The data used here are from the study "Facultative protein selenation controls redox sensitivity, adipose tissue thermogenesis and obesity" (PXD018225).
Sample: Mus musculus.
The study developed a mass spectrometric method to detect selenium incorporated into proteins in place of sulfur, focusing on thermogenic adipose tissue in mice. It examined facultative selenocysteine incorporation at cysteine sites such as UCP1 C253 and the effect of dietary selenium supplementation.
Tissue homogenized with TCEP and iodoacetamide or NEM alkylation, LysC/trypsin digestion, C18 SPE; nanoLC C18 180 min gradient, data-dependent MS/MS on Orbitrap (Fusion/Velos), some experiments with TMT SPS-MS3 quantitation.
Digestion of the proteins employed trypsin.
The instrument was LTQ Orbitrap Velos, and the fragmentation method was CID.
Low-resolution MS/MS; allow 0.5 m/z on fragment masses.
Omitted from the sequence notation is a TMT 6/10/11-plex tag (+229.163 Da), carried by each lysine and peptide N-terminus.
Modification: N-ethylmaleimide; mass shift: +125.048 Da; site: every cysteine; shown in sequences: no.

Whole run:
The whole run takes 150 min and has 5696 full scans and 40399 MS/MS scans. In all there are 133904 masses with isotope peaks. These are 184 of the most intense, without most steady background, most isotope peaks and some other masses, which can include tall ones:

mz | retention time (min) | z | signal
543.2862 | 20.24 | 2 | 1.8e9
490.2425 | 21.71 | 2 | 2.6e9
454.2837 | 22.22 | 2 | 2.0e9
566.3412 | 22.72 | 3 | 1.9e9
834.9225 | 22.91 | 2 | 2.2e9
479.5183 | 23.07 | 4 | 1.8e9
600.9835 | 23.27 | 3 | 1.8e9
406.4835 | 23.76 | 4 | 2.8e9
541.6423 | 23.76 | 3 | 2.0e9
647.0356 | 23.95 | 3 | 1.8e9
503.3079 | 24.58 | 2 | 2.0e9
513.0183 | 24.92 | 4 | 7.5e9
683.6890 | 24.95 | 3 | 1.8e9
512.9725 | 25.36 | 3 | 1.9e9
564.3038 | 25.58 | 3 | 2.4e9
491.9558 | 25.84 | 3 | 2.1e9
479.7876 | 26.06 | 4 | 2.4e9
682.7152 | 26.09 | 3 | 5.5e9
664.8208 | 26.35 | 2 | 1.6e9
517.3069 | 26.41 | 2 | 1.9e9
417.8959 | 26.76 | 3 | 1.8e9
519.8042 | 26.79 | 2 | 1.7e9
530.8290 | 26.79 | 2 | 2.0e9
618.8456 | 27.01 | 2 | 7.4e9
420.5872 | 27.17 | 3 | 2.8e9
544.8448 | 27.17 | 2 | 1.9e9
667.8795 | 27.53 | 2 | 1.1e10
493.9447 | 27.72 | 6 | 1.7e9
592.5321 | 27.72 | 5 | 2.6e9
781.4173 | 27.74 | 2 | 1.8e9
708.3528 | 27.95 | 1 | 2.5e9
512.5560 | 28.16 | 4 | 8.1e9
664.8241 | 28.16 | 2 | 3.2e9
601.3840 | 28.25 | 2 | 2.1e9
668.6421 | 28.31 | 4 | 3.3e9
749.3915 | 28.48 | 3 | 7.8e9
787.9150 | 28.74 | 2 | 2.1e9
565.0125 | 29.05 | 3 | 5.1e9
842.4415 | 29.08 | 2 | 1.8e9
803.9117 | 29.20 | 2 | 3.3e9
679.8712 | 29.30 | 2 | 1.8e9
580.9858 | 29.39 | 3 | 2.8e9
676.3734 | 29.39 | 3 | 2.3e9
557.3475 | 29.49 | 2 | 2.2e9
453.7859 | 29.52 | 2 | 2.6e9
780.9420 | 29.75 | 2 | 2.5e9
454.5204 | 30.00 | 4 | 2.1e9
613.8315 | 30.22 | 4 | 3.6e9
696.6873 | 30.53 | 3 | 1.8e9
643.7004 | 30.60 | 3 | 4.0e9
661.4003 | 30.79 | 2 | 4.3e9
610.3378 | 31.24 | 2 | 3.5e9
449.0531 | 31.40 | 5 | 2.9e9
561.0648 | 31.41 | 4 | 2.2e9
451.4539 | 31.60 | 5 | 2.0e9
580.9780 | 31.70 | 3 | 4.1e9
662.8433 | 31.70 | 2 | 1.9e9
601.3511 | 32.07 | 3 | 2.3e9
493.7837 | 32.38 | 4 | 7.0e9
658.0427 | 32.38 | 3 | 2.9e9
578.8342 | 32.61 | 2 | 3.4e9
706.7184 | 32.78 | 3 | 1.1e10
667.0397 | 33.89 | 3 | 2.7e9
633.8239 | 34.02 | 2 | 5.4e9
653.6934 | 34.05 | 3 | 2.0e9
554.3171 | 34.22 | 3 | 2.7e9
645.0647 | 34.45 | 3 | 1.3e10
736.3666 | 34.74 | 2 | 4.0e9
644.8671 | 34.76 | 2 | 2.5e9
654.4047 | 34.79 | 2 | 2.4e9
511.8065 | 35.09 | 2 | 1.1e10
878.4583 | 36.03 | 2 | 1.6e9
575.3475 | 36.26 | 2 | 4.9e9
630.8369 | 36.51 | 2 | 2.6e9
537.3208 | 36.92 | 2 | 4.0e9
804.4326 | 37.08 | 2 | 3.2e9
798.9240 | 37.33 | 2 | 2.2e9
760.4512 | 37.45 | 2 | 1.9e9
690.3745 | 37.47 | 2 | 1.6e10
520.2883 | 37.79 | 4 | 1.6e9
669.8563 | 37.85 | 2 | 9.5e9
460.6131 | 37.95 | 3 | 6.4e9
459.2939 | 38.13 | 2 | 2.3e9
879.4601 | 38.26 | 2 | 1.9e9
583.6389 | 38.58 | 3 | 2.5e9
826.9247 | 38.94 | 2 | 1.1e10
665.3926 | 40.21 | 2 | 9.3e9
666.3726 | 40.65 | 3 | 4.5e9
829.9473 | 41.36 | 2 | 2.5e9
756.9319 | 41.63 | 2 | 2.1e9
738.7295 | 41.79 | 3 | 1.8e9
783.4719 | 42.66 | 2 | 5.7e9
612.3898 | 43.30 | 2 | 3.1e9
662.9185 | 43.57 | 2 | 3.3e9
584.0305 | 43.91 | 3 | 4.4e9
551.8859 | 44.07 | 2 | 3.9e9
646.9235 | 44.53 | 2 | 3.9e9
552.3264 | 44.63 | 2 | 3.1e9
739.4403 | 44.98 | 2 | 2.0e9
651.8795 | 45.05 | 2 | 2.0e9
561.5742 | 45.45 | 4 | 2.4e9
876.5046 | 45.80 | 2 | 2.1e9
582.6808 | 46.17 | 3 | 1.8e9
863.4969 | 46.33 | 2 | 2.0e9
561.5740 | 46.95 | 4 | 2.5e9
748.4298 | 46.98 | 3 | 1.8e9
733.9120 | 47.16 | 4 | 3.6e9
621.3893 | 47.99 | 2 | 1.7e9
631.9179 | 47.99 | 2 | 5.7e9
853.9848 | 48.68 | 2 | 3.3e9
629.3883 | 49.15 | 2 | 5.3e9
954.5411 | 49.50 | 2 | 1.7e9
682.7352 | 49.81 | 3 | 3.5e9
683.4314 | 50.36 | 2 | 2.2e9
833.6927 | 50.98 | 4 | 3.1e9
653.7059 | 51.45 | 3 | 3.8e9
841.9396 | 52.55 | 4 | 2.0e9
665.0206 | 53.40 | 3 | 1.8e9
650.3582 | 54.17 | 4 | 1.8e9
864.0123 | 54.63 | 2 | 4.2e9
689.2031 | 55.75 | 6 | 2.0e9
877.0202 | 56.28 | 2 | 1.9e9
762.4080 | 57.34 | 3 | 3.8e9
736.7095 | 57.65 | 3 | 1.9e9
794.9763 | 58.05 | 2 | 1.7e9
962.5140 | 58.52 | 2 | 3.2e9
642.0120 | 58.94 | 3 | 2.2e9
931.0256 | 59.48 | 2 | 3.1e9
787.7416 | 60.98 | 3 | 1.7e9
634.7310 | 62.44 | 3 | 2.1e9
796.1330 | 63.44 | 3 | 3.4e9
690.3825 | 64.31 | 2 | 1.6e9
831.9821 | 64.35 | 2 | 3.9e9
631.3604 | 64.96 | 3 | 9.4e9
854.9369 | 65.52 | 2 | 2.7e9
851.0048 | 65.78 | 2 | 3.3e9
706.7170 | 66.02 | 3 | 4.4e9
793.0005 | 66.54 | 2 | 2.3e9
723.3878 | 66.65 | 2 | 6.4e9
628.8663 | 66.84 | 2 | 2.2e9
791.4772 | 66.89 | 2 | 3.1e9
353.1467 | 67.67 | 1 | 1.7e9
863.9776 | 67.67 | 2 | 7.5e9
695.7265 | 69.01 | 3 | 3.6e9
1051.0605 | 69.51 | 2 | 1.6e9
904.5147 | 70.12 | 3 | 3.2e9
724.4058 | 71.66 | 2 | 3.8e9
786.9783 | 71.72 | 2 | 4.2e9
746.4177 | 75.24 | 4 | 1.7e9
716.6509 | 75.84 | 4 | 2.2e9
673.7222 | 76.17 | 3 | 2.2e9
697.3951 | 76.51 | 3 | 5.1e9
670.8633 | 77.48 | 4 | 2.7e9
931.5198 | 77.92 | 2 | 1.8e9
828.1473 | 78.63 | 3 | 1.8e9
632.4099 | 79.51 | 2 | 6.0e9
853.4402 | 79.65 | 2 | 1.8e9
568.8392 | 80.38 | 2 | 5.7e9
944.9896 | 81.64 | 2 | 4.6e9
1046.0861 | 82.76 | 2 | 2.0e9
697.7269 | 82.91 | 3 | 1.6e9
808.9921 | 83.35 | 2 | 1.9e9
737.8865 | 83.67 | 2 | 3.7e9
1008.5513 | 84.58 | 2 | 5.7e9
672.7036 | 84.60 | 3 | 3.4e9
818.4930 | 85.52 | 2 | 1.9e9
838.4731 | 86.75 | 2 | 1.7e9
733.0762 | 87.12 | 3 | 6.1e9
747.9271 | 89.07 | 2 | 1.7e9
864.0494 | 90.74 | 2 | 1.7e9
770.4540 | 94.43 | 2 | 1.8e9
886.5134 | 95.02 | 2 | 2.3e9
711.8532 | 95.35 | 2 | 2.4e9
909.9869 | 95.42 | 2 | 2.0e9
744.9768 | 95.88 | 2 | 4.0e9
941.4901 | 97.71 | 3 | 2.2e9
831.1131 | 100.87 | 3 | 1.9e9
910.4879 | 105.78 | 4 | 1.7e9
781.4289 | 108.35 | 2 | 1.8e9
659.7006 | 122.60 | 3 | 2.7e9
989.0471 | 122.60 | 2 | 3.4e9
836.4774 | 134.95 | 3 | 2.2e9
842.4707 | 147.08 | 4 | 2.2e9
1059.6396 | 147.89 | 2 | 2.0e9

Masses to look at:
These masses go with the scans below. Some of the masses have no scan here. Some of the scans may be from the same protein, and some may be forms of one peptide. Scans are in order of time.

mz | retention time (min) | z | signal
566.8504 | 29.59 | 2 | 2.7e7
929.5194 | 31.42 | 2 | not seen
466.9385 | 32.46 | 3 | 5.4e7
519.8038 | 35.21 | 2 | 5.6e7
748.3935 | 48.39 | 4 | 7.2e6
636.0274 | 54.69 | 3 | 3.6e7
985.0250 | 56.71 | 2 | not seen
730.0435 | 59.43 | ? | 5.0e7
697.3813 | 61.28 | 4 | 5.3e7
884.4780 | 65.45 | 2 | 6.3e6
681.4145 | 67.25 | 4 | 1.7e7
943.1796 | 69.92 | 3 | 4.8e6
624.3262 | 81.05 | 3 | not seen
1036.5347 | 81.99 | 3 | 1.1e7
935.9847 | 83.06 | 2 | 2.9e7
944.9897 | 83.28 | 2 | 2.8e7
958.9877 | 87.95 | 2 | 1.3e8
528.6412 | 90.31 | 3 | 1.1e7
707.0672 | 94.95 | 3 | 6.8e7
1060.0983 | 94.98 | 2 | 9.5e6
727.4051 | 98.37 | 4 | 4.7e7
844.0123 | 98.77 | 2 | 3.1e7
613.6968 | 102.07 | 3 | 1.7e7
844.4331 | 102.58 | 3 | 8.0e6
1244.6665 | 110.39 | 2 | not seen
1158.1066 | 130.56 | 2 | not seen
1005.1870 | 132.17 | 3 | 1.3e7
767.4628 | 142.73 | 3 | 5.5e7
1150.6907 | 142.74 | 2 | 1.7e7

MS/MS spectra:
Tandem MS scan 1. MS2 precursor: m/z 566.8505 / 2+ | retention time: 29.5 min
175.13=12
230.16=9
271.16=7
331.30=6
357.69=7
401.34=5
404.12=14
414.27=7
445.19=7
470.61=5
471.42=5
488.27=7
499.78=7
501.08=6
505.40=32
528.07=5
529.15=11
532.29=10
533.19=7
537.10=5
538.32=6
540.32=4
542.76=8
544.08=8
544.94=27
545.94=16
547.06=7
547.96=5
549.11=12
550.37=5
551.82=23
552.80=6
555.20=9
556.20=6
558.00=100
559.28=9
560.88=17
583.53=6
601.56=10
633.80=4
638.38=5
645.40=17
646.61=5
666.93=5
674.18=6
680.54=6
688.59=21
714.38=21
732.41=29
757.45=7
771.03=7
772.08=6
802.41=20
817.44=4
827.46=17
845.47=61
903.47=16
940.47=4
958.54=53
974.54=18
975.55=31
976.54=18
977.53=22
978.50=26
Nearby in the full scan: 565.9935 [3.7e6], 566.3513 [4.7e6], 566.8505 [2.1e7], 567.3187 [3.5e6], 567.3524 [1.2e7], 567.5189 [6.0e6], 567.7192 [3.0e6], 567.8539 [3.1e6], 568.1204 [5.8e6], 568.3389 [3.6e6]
Peak annotations: [(175.13, "y1 +R"), (401.34, "y3 +LI"), (488.27, "y4 +S"), (601.56, "y5 +L"), (688.59, "y6 +S"), (802.41, "y7 +N"), (331.30, "b1 +T"), (445.19, "b2 +N"), (532.29, "b3 +S"), (645.40, "b4 +L"), (732.41, "b5 +S"), (845.47, "b6 +L"), (958.54, "b7 +I"), (271.16, "y2-NH3"), (714.38, "b5-H2O"), (827.46, "b6-H2O"), (558.00, "parent-H2O++")]
Proposed peptides:
* TNSLSLIR: high, 99%
Protein: Hyccin 2 (Hycc2, Q8C729)

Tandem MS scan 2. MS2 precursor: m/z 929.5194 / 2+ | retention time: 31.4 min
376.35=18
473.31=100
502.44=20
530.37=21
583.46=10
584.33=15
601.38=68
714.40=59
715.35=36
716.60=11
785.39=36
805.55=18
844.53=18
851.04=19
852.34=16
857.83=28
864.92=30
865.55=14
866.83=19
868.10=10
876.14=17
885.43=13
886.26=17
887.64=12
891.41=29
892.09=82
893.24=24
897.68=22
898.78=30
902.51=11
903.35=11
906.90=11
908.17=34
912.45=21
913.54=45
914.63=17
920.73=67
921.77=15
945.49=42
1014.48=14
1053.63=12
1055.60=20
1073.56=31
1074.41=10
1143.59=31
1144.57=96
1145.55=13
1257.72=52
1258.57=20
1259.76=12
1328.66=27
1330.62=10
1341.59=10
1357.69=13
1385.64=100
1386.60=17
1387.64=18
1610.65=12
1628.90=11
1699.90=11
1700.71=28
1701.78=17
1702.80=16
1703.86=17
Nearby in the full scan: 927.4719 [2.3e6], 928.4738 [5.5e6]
Peak annotations: [(376.35, "y1 +K"), (473.31, "y2 +P"), (601.38, "y3 +Q"), (844.53, "y5 +EN"), (945.49, "y6 +T"), (1073.56, "y7 +Q"), (1144.57, "y8 +A"), (1257.72, "y9 +L"), (1328.66, "y10 +A"), (530.37, "b3 +GGW"), (714.40, "b5 +AL"), (785.39, "b6 +A"), (913.54, "b7 +Q"), (1014.48, "b8 +T"), (1143.59, "b9 +E"), (1385.64, "b11 +NQ"), (1055.60, "y7-H2O"), (1357.69, "a11"), (584.33, "y3-NH3 or b4-NH3"), (920.73, "parent-H2O++"), (914.63, "b7 isotope"), (1074.41, "y7 isotope"), (1145.55, "y8 isotope"), (1258.57, "y9 isotope"), (1386.60, "b11 isotope")]
Proposed peptides:
* GGWALAQTENQPK: high, 99%
Protein: Docking protein 1 (Dok1, P97465)

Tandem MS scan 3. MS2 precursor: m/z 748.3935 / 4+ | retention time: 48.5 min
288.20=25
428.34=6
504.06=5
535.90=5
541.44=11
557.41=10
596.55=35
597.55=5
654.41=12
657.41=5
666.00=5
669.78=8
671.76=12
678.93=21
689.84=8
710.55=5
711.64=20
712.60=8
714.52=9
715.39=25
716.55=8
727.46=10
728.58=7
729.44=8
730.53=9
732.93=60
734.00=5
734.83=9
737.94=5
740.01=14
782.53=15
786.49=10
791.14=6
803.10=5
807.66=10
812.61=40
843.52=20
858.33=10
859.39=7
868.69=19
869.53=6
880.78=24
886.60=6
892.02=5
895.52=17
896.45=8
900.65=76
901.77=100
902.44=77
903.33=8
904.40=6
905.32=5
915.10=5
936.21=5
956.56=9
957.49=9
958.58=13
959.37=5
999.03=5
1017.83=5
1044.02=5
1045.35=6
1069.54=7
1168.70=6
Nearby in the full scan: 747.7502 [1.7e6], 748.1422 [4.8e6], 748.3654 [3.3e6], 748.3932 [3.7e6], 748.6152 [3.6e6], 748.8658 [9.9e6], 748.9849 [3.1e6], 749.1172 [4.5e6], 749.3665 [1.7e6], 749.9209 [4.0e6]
Peak annotations: nothing assigned
Proposed peptides: unidentified

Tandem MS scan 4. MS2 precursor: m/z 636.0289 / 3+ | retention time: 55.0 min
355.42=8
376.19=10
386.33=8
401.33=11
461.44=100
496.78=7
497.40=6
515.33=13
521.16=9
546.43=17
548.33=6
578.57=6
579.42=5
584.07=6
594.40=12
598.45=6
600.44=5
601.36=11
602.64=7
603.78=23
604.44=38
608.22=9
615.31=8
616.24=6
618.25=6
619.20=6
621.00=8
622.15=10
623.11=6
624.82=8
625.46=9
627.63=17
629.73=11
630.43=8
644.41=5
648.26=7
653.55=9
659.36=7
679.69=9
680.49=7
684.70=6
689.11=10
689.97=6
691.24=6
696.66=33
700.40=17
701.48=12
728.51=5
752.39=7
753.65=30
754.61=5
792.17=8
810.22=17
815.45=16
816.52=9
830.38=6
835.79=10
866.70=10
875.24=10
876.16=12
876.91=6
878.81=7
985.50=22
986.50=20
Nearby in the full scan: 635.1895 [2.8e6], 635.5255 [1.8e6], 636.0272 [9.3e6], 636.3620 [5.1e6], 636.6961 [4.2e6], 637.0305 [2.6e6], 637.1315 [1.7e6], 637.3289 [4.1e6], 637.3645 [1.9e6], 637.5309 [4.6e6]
Peak annotations: [(401.33, "y3 +LLR"), (601.36, "y5 +AE"), (700.40, "y6 +V"), (815.45, "y7 +D"), (985.50, "y9 +AV"), (696.66, "y13++"), (386.33, "b1 +R"), (515.33, "b2 +E"), (461.44, "b6++"), (496.78, "b7++ +A"), (546.43, "b8++ +V"), (603.78, "b9++ +D"), (653.55, "b10++ +V"), (689.11, "b11++ +A"), (753.65, "b12++ +E"), (810.22, "b13++ +L"), (866.70, "b14++ +L"), (594.40, "b3-H2O"), (816.52, "y7 isotope")]
Proposed peptides:
* REPPPDAVDVAELLR: high, 99%
Protein: Malonyl-CoA-acyl carrier protein transacylase, mitochondrial (Mcat, Q8R3F5)

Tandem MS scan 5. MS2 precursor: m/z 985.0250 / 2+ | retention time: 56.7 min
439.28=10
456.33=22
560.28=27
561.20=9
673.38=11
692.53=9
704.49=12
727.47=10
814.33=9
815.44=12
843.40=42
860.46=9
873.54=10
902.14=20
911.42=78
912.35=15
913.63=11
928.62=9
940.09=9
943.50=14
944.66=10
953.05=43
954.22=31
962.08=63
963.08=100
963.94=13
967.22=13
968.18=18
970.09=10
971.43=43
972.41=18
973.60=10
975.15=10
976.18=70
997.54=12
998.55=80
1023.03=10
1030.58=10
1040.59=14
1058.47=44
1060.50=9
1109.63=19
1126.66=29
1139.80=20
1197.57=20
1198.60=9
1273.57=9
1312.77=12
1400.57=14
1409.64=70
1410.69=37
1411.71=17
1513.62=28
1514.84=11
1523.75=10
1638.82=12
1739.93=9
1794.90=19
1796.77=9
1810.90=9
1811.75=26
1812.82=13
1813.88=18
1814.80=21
Peak annotations: [(456.33, "y4"), (727.47, "y7 +GTL"), (814.33, "y8 +S"), (911.42, "y9 +P"), (998.55, "y10 +S"), (1126.66, "y11 +Q"), (1312.77, "y12 +W"), (1409.64, "y13 +P"), (1523.75, "y14 +N"), (1638.82, "y15 +S(+27.99)"), (560.28, "b3 +TS(+27.99)N"), (843.40, "b5 +PW"), (971.43, "b6 +Q"), (1058.47, "b7 +S"), (1400.57, "b11"), (1513.62, "b12 +L"), (1794.90, "b15 +PAL"), (439.28, "y4-NH3"), (1040.59, "b7-H2O"), (815.44, "a5"), (943.50, "a6"), (1030.58, "a7"), (976.18, "parent-H2O++"), (561.20, "b3 isotope"), (912.35, "y9 isotope"), (972.41, "b6 isotope"), (1410.69, "y13 isotope")]
Proposed peptides:
* TS(+27.99)NPWQSPSGTLPALR: fairly high, 85%
* none of these: very low, 15%
Protein: Metaxin-1 (Mtx1, P47802)

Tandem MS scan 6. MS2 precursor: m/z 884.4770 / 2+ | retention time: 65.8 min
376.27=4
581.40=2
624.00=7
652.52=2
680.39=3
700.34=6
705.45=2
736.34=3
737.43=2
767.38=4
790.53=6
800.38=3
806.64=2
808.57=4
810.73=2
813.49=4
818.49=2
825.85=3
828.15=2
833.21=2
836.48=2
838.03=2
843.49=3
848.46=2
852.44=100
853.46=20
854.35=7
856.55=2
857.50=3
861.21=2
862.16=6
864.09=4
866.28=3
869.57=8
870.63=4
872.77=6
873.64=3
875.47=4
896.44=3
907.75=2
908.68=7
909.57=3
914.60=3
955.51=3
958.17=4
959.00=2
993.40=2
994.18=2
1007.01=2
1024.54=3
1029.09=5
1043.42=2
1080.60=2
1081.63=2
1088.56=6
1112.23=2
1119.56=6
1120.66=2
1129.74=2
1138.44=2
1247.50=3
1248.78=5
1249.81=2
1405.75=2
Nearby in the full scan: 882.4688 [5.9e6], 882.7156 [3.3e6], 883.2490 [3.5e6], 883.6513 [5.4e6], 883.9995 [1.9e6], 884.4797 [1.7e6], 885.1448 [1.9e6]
Peak annotations: [(376.27, "y1 +K"), (1088.56, "y7"), (581.40, "b3 +TYS"), (680.39, "b4 +V"), (767.38, "b5 +S"), (914.60, "b6 +F"), (836.48, "y5-H2O"), (896.44, "b6-H2O"), (875.47, "parent-H2O++")]
Proposed peptides:
* TYSVSFPM(+15.99)FSK: fairly high, 90%
Protein: Glutathione peroxidase 7 (Gpx7, Q99LJ6)

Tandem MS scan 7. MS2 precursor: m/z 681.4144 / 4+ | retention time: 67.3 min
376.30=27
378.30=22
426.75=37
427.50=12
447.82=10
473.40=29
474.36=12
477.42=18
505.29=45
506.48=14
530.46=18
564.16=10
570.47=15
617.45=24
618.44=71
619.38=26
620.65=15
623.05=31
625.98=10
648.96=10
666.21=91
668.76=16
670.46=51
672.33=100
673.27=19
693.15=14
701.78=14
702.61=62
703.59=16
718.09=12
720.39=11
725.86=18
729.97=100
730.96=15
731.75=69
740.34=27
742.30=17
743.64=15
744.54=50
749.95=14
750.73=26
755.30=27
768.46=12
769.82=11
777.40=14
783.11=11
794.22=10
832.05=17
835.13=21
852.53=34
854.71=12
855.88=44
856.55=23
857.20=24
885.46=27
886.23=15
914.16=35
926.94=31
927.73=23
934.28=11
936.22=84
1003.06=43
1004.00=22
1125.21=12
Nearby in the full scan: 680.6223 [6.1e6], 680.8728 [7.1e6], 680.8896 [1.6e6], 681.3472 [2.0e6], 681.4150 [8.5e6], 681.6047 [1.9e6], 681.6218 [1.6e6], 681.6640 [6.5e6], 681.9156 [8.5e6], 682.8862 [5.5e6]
Peak annotations: [(376.30, "y1 +K"), (505.29, "y2 +E"), (618.44, "y3 +L"), (378.30, "y4++ +H"), (852.53, "y5 +P"), (426.75, "y5++"), (477.42, "y6++ +T"), (570.47, "b4"), (729.97, "b11++"), (835.13, "b13++ +PL"), (885.46, "b14++ +T"), (936.22, "b15++ +T"), (702.61, "b17+++ +PH"), (506.48, "y2 isotope"), (619.38, "y3 isotope")]
Proposed peptides:
* LGAVGGNGFKVPLTTPHLEK: high, 99%
Protein: Elongator complex protein 1 (Elp1, Q7TT37)

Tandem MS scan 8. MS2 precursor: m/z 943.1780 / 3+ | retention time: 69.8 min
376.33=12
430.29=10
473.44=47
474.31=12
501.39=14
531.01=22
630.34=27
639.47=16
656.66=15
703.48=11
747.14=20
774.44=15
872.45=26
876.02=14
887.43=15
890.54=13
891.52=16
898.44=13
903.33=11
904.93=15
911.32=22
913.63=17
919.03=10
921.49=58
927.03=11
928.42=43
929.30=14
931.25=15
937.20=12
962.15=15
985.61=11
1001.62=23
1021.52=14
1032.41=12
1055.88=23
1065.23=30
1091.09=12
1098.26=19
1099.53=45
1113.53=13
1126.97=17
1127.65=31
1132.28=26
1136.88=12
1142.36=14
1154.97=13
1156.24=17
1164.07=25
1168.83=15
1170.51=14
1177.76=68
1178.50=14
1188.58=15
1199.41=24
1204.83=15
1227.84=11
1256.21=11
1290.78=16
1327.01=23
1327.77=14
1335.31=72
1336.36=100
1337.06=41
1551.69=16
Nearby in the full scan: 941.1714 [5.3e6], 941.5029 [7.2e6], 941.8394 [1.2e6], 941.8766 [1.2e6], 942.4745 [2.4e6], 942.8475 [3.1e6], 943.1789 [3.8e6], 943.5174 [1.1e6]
Peak annotations: [(376.33, "y1 +K"), (473.44, "y2 +P"), (531.01, "y5++ +EKT"), (747.14, "y9++"), (1099.53, "y15++"), (1164.07, "y16++ +E"), (1256.21, "y18++ +LA"), (430.29, "b2 +SL"), (501.39, "b3 +A"), (630.34, "b4 +E"), (774.44, "b6 +SG"), (887.43, "b7 +L"), (1188.58, "b9 +N(+0.98)W"), (1551.69, "b12 +FSE"), (1127.65, "b16++"), (1177.76, "b17++ +T"), (962.15, "y12-H2O++"), (913.63, "y11++ or y4-H2O"), (937.20, "parent-H2O+++"), (474.31, "y2 isotope")]
Proposed peptides:
* SLAESGLN(+0.98)WFSESEEKTPK: fairly high, 85%
* none of these: very low, 15%
Protein: Neuron navigator 1 (Nav1, Q8CH77)

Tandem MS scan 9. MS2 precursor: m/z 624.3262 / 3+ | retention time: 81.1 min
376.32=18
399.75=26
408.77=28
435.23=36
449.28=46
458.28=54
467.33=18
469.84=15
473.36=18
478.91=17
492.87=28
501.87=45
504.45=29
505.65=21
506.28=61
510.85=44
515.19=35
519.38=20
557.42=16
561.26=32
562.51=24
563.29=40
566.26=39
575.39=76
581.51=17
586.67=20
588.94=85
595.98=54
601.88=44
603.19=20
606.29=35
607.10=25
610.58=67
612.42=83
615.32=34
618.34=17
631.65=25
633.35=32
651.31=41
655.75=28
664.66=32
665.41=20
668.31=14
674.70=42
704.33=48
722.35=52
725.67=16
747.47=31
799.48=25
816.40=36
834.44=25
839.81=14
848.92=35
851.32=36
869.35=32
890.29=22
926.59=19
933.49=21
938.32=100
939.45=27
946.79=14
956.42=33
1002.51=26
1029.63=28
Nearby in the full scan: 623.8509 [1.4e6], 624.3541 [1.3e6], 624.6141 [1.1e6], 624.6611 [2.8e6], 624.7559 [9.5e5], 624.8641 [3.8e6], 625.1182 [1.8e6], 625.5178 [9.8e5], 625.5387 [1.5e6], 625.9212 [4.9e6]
Peak annotations: [(651.31, "y5"), (722.35, "y6 +A"), (869.35, "y7 +F"), (435.23, "y7++"), (956.42, "y8 +S"), (478.91, "y8++"), (606.29, "y11++ +SS(-18.01)V"), (506.28, "b2 +LY"), (563.29, "b3 +G"), (747.47, "b5 +PS"), (816.40, "b6 +S(-18.01)"), (458.28, "b7++ +V"), (1002.51, "b8 +S"), (501.87, "b8++"), (575.39, "b9++ +F"), (668.31, "b11++ +AD"), (799.48, "b13++ +DF"), (848.92, "b14++ +V"), (469.84, "y8-H2O++"), (492.87, "b8-H2O++"), (618.34, "parent-H2O+++")]
Proposed peptides:
* LYGPSS(-18.01)VSFADDFVR: low, 50%
* LYGPSSVS(-18.01)FADDFVR: very low, 25%
* LYGPS(-18.01)SVSFADDFVR: very low, 10%
Same sequence; the site is what is uncertain.
Protein: Serpin H1 (Serpinh1, P19324)

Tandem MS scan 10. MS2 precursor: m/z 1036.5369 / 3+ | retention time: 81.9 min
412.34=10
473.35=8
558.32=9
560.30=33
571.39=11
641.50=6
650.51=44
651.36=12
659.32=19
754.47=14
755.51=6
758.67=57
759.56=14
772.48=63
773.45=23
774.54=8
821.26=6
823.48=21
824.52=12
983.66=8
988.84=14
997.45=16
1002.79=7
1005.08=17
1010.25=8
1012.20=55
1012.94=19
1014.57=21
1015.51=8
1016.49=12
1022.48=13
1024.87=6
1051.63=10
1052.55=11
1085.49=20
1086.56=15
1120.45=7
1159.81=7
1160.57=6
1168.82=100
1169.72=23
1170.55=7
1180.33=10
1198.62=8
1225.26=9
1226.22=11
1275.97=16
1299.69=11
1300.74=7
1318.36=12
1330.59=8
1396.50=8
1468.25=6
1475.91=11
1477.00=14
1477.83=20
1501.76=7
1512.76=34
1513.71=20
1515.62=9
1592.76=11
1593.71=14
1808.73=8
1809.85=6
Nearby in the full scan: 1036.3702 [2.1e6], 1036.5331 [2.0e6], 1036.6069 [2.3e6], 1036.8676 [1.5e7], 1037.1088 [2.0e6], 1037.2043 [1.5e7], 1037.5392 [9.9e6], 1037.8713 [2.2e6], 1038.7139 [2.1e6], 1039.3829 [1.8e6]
Peak annotations: [(473.35, "y2 +PK"), (823.48, "y5 +PPR"), (1051.63, "y6 +C"), (1198.62, "y7 +F"), (1299.69, "y8 +T"), (650.51, "y8++"), (1515.62, "y10 +TD"), (758.67, "y10++"), (1012.20, "y15++"), (1120.45, "y17++ +TD"), (1168.82, "y18++ +P"), (1225.26, "y19++ +L"), (1275.97, "y20++ +T"), (1396.50, "y22++ +LQ"), (558.32, "b3 +SLQ"), (659.32, "b4 +T"), (772.48, "b5 +L"), (1085.49, "b8 +PTD"), (1477.83, "b12"), (1592.76, "b13 +D"), (1808.73, "b15 +TD"), (1318.36, "b21++"), (754.47, "b5-H2O"), (412.34, "y5++ or b2-H2O"), (1330.59, "b11 or y21-H2O++"), (755.51, "b5-H2O isotope"), (773.45, "b5 isotope"), (824.52, "y5 isotope"), (1086.56, "b8 isotope"), (1300.74, "y8 isotope"), (1593.71, "b13 isotope"), (1809.85, "b15 isotope")]
Proposed peptides:
* SLQTLPTDSSAFDTDTFCPPRPK: high, 99%
Protein: Mitochondrial dynamics protein MID51 (Mief1, Q8BGV8)

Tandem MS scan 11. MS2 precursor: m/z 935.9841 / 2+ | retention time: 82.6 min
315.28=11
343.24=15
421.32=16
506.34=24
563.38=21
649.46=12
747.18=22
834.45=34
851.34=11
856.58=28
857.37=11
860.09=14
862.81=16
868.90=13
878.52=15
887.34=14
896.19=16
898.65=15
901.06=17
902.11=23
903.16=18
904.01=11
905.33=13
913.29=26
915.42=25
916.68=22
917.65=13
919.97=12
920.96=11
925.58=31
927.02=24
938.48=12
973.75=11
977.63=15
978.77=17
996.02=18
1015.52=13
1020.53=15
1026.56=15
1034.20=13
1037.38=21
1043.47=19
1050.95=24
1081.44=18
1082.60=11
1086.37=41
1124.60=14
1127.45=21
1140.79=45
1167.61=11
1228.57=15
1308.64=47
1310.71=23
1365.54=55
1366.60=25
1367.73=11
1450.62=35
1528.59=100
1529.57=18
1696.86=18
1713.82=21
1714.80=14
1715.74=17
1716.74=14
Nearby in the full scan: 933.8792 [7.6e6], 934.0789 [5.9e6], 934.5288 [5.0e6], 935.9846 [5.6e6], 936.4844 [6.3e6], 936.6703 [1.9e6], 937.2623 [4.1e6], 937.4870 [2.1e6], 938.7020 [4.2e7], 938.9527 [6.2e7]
Peak annotations: [(421.32, "y3 +FVR"), (851.34, "y7"), (938.48, "y8 +S"), (1037.38, "y9 +V"), (1124.60, "y10 +S"), (1308.64, "y12 +PS"), (1365.54, "y13 +G"), (1528.59, "y14 +Y"), (343.24, "b1 +L"), (506.34, "b2 +Y"), (563.38, "b3 +G"), (747.18, "b5 +PS"), (834.45, "b6 +S"), (1020.53, "b8 +VS"), (1167.61, "b9 +F"), (1450.62, "b12 +ADD(-18.01)"), (1696.86, "b14 +FV"), (915.42, "b7-H2O"), (315.28, "a1"), (927.02, "parent-H2O++"), (1366.60, "y13 isotope"), (1529.57, "y14 isotope")]
Proposed peptides:
* LYGPSSVSFADD(-18.01)FVR: low, 45%
* LYGPSSVSFAD(-18.01)DFVR: low, 40%
Same sequence; the site is what is uncertain.
Protein: Serpin H1 (Serpinh1, P19324)

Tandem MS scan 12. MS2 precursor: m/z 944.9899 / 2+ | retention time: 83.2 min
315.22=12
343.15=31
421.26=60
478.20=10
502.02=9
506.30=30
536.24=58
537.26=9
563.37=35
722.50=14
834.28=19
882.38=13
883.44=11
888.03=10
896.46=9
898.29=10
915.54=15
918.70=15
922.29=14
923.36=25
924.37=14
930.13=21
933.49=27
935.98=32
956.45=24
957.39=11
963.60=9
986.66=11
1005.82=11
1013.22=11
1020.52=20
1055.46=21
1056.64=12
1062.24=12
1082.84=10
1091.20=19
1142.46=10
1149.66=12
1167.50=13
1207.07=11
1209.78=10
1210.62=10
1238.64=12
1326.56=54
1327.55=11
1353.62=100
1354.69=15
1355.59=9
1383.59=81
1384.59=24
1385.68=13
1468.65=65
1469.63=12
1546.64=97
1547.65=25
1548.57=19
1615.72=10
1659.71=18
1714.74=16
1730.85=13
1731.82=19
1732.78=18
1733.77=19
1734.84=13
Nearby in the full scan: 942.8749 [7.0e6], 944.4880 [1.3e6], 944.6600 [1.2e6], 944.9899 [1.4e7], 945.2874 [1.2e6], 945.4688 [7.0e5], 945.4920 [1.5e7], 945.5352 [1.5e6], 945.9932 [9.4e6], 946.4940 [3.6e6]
Peak annotations: [(421.26, "y3 +FVR"), (536.24, "y4 +D"), (956.45, "y8"), (1055.46, "y9 +V"), (1142.46, "y10 +S"), (1326.56, "y12 +PS"), (1383.59, "y13 +G"), (1546.64, "y14 +Y"), (343.15, "b1 +L"), (506.30, "b2 +Y"), (563.37, "b3 +G"), (834.28, "b6 +PSS"), (933.49, "b7 +V"), (1020.52, "b8 +S"), (1167.50, "b9 +F"), (1238.64, "b10 +A"), (1353.62, "b11 +D"), (1468.65, "b12 +D"), (1615.72, "b13 +F"), (1714.74, "b14 +V"), (915.54, "b7-H2O"), (315.22, "a1"), (478.20, "a2"), (935.98, "parent-H2O++"), (537.26, "y4 isotope"), (957.39, "y8 isotope"), (1056.64, "y9 isotope"), (1327.55, "y12 isotope"), (1354.69, "b11 isotope"), (1384.59, "y13 isotope"), (1469.63, "b12 isotope"), (1547.65, "y14 isotope")]
Proposed peptides:
* LYGPSSVSFADDFVR: high, 99%
Protein: Serpin H1 (Serpinh1, P19324)

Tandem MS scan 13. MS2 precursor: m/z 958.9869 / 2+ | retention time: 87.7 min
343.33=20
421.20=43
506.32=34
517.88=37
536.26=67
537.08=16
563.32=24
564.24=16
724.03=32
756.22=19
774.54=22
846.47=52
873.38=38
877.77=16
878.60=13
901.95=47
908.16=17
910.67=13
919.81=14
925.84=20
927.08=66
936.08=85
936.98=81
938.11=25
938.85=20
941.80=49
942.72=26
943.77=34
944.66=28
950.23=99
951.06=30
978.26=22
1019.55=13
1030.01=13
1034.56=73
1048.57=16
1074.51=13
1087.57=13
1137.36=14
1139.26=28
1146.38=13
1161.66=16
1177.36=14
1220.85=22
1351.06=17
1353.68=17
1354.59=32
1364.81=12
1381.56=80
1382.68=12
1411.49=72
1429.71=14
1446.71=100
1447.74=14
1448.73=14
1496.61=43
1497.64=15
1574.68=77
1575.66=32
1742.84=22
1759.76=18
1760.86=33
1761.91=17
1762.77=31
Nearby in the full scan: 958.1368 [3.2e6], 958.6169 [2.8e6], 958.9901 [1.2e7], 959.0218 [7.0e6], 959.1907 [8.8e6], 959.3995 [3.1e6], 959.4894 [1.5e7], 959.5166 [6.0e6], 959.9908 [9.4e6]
Peak annotations: [(421.20, "y3 +FVR"), (536.26, "y4 +D"), (1354.59, "y12"), (1411.49, "y13 +G"), (1574.68, "y14 +Y"), (343.33, "b1 +L"), (506.32, "b2 +Y"), (563.32, "b3 +G"), (1048.57, "b8"), (1381.56, "b11 +FAD"), (1496.61, "b12 +D"), (1742.84, "b14 +FV"), (1353.68, "a11"), (950.23, "parent-H2O++"), (537.08, "y4 isotope"), (1382.68, "b11 isotope"), (1497.64, "b12 isotope"), (1575.66, "y14 isotope")]
Proposed peptides:
* LYGPSS(+27.99)VSFADDFVR: low, 40%
* LYGPS(+27.99)SVSFADDFVR: low, 40%
* LYGPSSVS(+27.99)FADDFVR: very low, 5%
Same sequence; the site is what is uncertain.
Protein: Serpin H1 (Serpinh1, P19324)

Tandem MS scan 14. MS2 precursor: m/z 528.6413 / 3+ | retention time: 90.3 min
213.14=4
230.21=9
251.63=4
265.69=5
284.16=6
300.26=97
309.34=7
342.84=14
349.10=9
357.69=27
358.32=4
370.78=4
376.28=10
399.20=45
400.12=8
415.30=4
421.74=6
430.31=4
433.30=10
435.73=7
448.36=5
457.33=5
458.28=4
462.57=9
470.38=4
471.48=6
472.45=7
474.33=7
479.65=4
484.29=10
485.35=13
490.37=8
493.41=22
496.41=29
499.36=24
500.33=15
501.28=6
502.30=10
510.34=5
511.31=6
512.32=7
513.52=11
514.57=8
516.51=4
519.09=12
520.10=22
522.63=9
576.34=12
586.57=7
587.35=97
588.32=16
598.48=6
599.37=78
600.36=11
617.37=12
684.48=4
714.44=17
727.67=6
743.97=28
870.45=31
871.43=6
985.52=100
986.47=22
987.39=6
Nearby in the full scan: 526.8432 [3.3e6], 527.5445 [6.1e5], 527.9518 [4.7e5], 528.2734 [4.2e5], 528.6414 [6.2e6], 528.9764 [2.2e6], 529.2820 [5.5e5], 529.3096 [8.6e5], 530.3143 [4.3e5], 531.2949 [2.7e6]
Peak annotations: nothing assigned
Proposed peptides: no confident match

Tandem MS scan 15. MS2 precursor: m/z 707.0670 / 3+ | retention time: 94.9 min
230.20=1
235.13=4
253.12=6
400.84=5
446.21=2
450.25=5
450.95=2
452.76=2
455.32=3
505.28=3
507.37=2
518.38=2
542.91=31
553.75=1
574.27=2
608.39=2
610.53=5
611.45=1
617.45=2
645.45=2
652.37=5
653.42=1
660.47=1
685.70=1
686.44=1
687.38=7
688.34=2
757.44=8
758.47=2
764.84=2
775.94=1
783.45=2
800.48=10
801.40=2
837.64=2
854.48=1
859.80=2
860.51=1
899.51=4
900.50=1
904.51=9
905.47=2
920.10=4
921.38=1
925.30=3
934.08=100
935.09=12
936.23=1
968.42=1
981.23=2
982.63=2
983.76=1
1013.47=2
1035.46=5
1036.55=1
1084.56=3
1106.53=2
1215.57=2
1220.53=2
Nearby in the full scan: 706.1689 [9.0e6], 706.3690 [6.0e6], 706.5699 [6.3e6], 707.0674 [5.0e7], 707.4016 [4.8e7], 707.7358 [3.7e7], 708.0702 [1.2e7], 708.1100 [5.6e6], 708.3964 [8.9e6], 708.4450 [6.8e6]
Peak annotations: [(253.12, "y2 +PH"), (757.44, "y4 +FK"), (904.51, "y5 +F"), (1035.46, "y6 +M"), (518.38, "y6++"), (1220.53, "y8 +NA"), (687.38, "b5"), (800.48, "b6 +L"), (899.51, "b7 +V"), (450.25, "b7++"), (507.37, "b8++ +N"), (1084.56, "b9 +A"), (542.91, "b9++"), (1215.57, "b10 +M"), (934.08, "b13++ +FFK"), (982.63, "b14++ +P"), (235.13, "y2-H2O"), (688.34, "b5 isotope"), (758.47, "y4 isotope"), (801.40, "b6 isotope"), (900.50, "b7 isotope"), (905.47, "y5 isotope"), (1036.55, "y6 isotope")]
Proposed peptides:
* TDGALLVNAMFFKPH: high, 99%
Protein: Serpin H1 (Serpinh1, P19324)

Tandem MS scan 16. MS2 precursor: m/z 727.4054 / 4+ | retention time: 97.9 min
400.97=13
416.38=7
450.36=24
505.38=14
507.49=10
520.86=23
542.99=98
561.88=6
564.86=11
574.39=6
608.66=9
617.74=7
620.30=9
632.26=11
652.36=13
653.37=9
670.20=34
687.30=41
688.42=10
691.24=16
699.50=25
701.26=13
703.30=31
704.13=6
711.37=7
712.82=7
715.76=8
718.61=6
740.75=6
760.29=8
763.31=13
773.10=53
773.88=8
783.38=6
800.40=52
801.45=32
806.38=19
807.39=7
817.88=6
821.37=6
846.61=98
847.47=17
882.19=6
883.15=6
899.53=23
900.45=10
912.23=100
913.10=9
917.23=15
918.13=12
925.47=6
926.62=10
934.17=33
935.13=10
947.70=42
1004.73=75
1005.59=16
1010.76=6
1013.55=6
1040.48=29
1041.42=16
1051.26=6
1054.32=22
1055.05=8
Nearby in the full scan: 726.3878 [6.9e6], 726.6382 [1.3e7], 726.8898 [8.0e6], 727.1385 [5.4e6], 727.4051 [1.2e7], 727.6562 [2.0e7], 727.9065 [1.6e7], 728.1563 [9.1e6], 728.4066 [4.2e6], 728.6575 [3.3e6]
Compared with scan 15, the neutral mass is about 787.41 Da heavier. Recurring here: scan 15's b5, b6, b7, b9++ and b13++. Moved by the same mass, divided by the ion's charge: that scan's y2 to 1040.48 (y6 here), y6++ to 912.23 (y10++ here).
Peak annotations: [(505.38, "y2 +EK"), (620.30, "y3 +D"), (806.38, "y4 +W"), (1040.48, "y6 +PH"), (520.86, "y6++"), (699.50, "y7++ +K"), (773.10, "y8++ +F"), (846.61, "y9++ +F"), (564.86, "y9+++"), (912.23, "y10++ +M"), (947.70, "y11++ +A"), (632.26, "y11+++"), (1004.73, "y12++ +N"), (670.20, "y12+++"), (1054.32, "y13++ +V"), (703.30, "y13+++"), (574.39, "b4"), (687.30, "b5 +L"), (800.40, "b6 +L"), (899.53, "b7 +V"), (1013.55, "b8 +N"), (542.99, "b9++ +A"), (934.17, "b13++"), (1051.26, "b15++ +PH"), (763.31, "b16+++ +W"), (608.66, "b10++ or y10+++"), (688.42, "b5 isotope"), (801.45, "b6 isotope"), (807.39, "y4 isotope"), (900.45, "b7 isotope"), (1041.42, "y6 isotope")]
Proposed peptides:
* TDGALLVNAMFFKPHWDEK: high, 99%
Protein: Serpin H1 (Serpinh1, P19324)

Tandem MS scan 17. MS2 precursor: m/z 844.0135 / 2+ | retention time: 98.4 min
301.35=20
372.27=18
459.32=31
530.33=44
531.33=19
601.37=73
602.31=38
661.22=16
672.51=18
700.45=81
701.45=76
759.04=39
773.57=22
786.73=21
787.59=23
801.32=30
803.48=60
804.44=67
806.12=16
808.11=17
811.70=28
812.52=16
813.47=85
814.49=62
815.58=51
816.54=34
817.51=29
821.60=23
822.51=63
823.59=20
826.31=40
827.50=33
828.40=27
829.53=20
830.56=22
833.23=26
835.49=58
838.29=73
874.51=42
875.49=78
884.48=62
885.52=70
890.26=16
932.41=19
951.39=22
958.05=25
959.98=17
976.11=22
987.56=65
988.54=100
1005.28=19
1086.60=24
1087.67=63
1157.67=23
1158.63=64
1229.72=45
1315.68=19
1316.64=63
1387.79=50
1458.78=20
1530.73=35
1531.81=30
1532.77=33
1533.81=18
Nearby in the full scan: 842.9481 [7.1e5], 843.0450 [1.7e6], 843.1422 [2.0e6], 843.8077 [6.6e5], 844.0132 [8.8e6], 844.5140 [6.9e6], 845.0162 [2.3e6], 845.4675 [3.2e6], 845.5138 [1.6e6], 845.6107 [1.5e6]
Peak annotations: [(803.48, "y7"), (874.51, "y8 +A"), (987.56, "y9 +L"), (1086.60, "y10 +V"), (1157.67, "y11 +A"), (1315.68, "y13 +SA"), (301.35, "b1 +A"), (372.27, "b2 +A"), (459.32, "b3 +S"), (530.33, "b4 +A"), (601.37, "b5 +A"), (700.45, "b6 +V"), (813.47, "b7 +L"), (884.48, "b8 +A"), (672.51, "a6"), (531.33, "b4 isotope"), (602.31, "b5 isotope")]
Proposed peptides:
* AASAAVLAPLGFTLR: high, 99%
Protein: Dehydrodolichyl diphosphate synthase complex subunit Nus1 (Nus1, Q99LJ8)

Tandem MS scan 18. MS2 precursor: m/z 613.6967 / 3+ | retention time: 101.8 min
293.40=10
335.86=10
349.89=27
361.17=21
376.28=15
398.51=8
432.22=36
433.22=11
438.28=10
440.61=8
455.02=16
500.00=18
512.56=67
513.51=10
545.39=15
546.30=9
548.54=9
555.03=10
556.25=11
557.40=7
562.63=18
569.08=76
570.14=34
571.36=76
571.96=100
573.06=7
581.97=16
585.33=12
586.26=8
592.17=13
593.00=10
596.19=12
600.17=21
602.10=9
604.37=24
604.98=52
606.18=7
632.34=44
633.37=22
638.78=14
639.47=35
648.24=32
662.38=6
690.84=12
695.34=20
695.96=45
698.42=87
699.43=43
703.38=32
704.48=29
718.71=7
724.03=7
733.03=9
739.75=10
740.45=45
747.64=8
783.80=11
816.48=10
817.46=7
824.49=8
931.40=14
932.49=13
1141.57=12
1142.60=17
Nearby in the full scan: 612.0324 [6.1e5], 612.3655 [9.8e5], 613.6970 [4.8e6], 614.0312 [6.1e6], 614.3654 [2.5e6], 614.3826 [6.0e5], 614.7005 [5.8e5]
Peak annotations: [(361.17, "y3 +SVR"), (432.22, "y4 +A"), (545.39, "y5 +L"), (632.34, "y6 +S"), (703.38, "y7 +A"), (816.48, "y8 +L"), (931.40, "y9 +D"), (1141.57, "y11 +PL"), (571.36, "y11++"), (438.28, "b2 +AH"), (585.33, "b3 +F"), (293.40, "b3++"), (698.42, "b4 +L"), (349.89, "b4++"), (455.02, "b6++ +PL"), (512.56, "b7++ +D"), (569.08, "b8++ +L"), (604.37, "b9++ +A"), (648.24, "b10++ +S"), (695.34, "b11-H2O++"), (433.22, "y4 isotope"), (633.37, "y6 isotope"), (699.43, "b4 isotope")]
Proposed peptides:
* AHFLPLDLASLASVR: high, 99%
Protein: Polyprenol dehydrogenase (Dhrsx, Q8VBZ0)

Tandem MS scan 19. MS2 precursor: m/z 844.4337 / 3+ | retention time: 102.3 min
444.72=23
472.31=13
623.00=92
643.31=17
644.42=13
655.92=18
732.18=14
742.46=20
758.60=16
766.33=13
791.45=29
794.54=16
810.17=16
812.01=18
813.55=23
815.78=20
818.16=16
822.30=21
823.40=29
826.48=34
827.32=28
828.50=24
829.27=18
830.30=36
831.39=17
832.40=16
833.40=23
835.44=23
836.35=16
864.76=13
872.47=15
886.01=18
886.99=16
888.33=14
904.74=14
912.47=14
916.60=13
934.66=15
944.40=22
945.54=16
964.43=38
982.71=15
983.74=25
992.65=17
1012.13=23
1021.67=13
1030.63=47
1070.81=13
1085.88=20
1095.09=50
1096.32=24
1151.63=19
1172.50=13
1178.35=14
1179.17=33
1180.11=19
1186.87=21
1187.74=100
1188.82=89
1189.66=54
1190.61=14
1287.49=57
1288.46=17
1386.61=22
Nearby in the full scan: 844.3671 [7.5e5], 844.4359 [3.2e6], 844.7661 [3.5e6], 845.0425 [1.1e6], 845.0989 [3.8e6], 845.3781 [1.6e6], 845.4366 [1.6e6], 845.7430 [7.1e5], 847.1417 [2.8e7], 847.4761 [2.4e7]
Peak annotations: [(888.33, "y6"), (444.72, "y6++"), (623.00, "y9++ +VQE"), (794.54, "y11++ +CD"), (916.60, "y13++ +ML"), (1030.63, "y14++ +C"), (1095.09, "y15++ +E"), (472.31, "b2 +IE"), (944.40, "b5 +CML"), (1172.50, "b6 +C"), (1287.49, "b7 +D"), (1386.61, "b8 +V"), (822.30, "b10++ +QE"), (1179.17, "b15++"), (643.31, "y4-NH3"), (742.46, "y5-NH3"), (945.54, "b5 isotope"), (1288.46, "b7 isotope")]
Proposed peptides:
* IECMLCDVQEEVAGKR: high, 99%
Protein: Protein mono-ADP-ribosyltransferase PARP9 (Parp9, Q8CAS9)

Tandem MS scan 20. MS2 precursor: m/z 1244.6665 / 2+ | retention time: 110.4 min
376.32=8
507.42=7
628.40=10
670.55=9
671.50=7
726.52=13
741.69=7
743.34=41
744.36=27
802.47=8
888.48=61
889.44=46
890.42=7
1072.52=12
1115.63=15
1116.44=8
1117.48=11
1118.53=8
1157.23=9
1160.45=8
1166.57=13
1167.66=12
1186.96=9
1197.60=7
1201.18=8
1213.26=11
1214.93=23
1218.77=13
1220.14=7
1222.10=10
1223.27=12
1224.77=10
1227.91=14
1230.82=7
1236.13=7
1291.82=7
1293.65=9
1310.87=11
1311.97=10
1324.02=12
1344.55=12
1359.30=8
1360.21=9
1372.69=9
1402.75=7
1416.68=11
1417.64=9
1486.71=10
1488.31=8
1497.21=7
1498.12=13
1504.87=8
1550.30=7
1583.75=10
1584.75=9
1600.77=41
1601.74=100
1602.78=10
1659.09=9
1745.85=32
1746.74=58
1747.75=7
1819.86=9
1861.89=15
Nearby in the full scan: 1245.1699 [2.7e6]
Peak annotations: [(376.32, "y1 +K"), (507.42, "y2 +M"), (888.48, "y5 +FAY"), (1117.48, "y7 +ND"), (1416.68, "y10 +SIV"), (1745.85, "y13 +LSE"), (628.40, "b3 +RLE"), (743.34, "b4 +D"), (1072.52, "b7 +LSE"), (1600.77, "b12"), (1583.75, "b12-NH3"), (1118.53, "y7 isotope"), (1417.64, "y10 isotope"), (1584.75, "b12-NH3 isotope")]
Proposed peptides:
* RLEDLSESIVNDFAYMK: high, 99%
Protein: Transmembrane emp24 domain-containing protein 10 (Tmed10, Q9D1D4)

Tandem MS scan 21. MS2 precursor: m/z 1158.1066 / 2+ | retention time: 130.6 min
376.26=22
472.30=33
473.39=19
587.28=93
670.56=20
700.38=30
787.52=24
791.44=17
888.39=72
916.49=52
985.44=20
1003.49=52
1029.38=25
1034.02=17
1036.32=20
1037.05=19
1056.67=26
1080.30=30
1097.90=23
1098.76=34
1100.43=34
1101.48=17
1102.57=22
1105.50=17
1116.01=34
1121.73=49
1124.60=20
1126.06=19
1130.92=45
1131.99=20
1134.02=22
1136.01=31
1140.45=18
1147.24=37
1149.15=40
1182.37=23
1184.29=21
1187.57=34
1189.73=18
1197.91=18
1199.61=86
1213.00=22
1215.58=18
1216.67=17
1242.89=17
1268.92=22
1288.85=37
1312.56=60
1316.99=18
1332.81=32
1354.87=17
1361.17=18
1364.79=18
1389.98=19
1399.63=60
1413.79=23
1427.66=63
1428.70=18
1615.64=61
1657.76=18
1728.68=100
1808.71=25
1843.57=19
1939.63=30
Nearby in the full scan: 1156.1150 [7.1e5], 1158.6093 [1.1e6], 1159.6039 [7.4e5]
Compared with scan 20, this peptide measures about 173.12 Da lighter. Recurring here: that scan's y1 and y5. Shifted by that mass: that scan's b12 to 1427.66 (b11 here).
Peak annotations: [(376.26, "y1 +K"), (888.39, "y5"), (1100.43, "y7 +N(-17.03)D"), (1199.61, "y8 +V"), (1312.56, "y9 +I"), (1399.63, "y10 +S"), (1615.64, "y12 +SE"), (1728.68, "y13 +L"), (472.30, "b2 +LE"), (587.28, "b3 +D"), (700.38, "b4 +L"), (787.52, "b5 +S"), (916.49, "b6 +E"), (1215.58, "b9 +SIV"), (1427.66, "b11 +N(-17.03)D"), (1808.71, "b14 +FAY"), (985.44, "b7-H2O or y6-H2O"), (1003.49, "y6 or b7"), (1149.15, "parent-H2O++"), (1101.48, "y7 isotope"), (1216.67, "b9 isotope"), (1428.70, "b11 isotope")]
Proposed peptides:
* LEDLSESIVN(-17.03)DFAYMK: medium, 70%
* none of these: very low, 30%
Protein: Transmembrane emp24 domain-containing protein 10 (Tmed10, Q9D1D4), if the peptide is right

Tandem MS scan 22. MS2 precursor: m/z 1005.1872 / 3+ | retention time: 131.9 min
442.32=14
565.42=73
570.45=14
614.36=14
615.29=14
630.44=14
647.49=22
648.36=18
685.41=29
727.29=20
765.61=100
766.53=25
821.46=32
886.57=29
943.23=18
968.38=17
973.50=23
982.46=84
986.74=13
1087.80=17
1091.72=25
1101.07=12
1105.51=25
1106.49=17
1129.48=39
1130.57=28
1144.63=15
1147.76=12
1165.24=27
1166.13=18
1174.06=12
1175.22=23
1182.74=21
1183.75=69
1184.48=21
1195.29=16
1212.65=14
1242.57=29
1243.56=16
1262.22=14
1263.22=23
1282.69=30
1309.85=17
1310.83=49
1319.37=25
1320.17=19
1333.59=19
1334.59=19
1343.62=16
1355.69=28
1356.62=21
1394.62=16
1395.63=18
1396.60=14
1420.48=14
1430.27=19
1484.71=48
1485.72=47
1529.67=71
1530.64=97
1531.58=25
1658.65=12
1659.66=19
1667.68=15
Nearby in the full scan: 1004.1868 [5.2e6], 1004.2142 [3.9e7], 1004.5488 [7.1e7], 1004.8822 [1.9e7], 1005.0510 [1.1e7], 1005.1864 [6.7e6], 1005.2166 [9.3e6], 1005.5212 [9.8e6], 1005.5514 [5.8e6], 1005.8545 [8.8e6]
Peak annotations: [(727.29, "y5"), (968.38, "y7 +QL"), (1105.51, "y8 +H"), (1333.59, "y9 +C"), (1529.67, "y11 +PV"), (765.61, "y11++"), (1658.65, "y12 +E"), (943.23, "y14++ +LL"), (1165.24, "y18++"), (1343.62, "y21++ +IQD"), (442.32, "b2 +VI"), (570.45, "b3 +Q"), (685.41, "b4 +D"), (1129.48, "b8"), (565.42, "b8++"), (1242.57, "b9 +L"), (1355.69, "b10 +L"), (1484.71, "b11 +E"), (1087.80, "b16++"), (1420.48, "b21++"), (982.46, "b7-H2O"), (886.57, "y13++ or b6"), (1106.49, "y8 isotope"), (1130.57, "b8 isotope"), (1243.56, "b9 isotope"), (1356.62, "b10 isotope"), (1485.72, "b11 isotope")]
Proposed peptides:
* VIQDSNNELLEPVCHQLFELYR: high, 99%
Protein: Hyccin 2 (Hycc2, Q8C729)

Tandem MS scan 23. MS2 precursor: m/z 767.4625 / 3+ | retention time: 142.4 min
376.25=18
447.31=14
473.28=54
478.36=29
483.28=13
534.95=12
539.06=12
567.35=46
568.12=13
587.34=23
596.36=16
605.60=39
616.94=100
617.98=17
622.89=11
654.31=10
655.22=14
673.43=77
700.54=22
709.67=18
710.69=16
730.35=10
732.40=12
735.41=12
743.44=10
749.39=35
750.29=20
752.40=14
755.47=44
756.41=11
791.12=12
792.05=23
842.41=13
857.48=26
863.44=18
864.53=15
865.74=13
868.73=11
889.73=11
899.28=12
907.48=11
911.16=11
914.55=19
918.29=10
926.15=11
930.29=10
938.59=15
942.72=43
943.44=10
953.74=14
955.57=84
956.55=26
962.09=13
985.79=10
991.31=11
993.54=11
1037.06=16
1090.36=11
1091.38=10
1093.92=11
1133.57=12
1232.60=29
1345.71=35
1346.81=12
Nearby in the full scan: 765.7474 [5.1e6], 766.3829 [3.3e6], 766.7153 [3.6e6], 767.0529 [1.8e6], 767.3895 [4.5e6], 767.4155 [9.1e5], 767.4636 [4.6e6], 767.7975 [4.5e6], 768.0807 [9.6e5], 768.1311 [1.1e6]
Peak annotations: [(376.25, "y1 +K"), (473.28, "y2 +P"), (587.34, "y3 +N"), (700.54, "y4 +L"), (955.57, "y7 +PSA"), (478.36, "y7++"), (534.95, "y8++ +L"), (1133.57, "b9"), (567.35, "b9++"), (1232.60, "b10 +V"), (616.94, "b10++"), (1345.71, "b11 +L"), (673.43, "b11++"), (857.48, "b15++"), (914.55, "b16++ +N"), (792.05, "b14-H2O++"), (735.41, "a5"), (956.55, "y7 isotope"), (1346.81, "b11 isotope")]
Proposed peptides:
* GLISYLEAGVLPSALNPK: fairly high, 90%
Protein: Mitochondrial dynamics protein MID51 (Mief1, Q8BGV8)

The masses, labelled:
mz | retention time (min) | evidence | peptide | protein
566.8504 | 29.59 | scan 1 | TNSLSLIR | Hycc2
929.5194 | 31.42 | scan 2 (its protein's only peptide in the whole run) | GGWALAQTENQPK | Dok1 (rests on one peptide)
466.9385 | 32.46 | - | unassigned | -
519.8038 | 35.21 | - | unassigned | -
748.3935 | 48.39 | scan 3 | unassigned | -
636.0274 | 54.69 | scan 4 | REPPPDAVDVAELLR | Mcat
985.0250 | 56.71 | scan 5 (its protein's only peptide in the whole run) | TS(+27.99)NPWQSPSGTLPALR | Mtx1 (rests on one peptide)
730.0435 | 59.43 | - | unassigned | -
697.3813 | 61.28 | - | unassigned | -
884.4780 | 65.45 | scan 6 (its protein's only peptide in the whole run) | TYSVSFPM(+15.99)FSK | Gpx7 (rests on one peptide)
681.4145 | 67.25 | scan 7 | LGAVGGNGFKVPLTTPHLEK | Elp1
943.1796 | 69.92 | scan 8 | SLAESGLN(+0.98)WFSESEEKTPK | Nav1
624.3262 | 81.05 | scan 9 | LYGPSS(-18.01)VSFADDFVR (site uncertain) | Serpinh1
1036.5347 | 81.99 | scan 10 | SLQTLPTDSSAFDTDTFCPPRPK | Mief1
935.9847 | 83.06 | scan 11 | LYGPSSVSFADD(-18.01)FVR (site uncertain) | Serpinh1
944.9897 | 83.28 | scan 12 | LYGPSSVSFADDFVR | Serpinh1
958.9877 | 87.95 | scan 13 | LYGPSS(+27.99)VSFADDFVR (site uncertain) | Serpinh1
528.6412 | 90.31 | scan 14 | unassigned | -
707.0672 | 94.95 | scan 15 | TDGALLVNAMFFKPH | Serpinh1
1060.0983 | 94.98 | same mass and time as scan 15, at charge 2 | TDGALLVNAMFFKPH | Serpinh1
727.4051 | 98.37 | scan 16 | TDGALLVNAMFFKPHWDEK | Serpinh1
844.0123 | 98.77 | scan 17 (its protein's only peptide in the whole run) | AASAAVLAPLGFTLR | Nus1 (rests on one peptide)
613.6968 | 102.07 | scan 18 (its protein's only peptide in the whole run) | AHFLPLDLASLASVR | Dhrsx (rests on one peptide)
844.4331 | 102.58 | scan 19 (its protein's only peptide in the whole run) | IECMLCDVQEEVAGKR | Parp9 (rests on one peptide)
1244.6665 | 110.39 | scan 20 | RLEDLSESIVNDFAYMK | Tmed10
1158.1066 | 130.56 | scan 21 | LEDLSESIVN(-17.03)DFAYMK (uncertain) | Tmed10, if the peptide is right
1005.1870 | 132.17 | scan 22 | VIQDSNNELLEPVCHQLFELYR | Hycc2
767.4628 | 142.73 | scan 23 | GLISYLEAGVLPSALNPK | Mief1
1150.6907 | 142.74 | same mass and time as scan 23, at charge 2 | GLISYLEAGVLPSALNPK | Mief1

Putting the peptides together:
- Scans 1 and 22: 2 peptides of Hyccin 2 (Hycc2, Q8C729). These scans cover residues 44-65 and 440-447 of its 530 residues.
- Scans 9, 11, 12, 13, 15 and 16: 3 peptides of Serpin H1 (Serpinh1, P19324). These scans cover residues 133-147 and 194-212 of its 417 residues.
- Scans 10 and 23: 2 peptides of Mitochondrial dynamics protein MID51 (Mief1, Q8BGV8). These scans cover residues 94-116 and 414-431 of its 463 residues.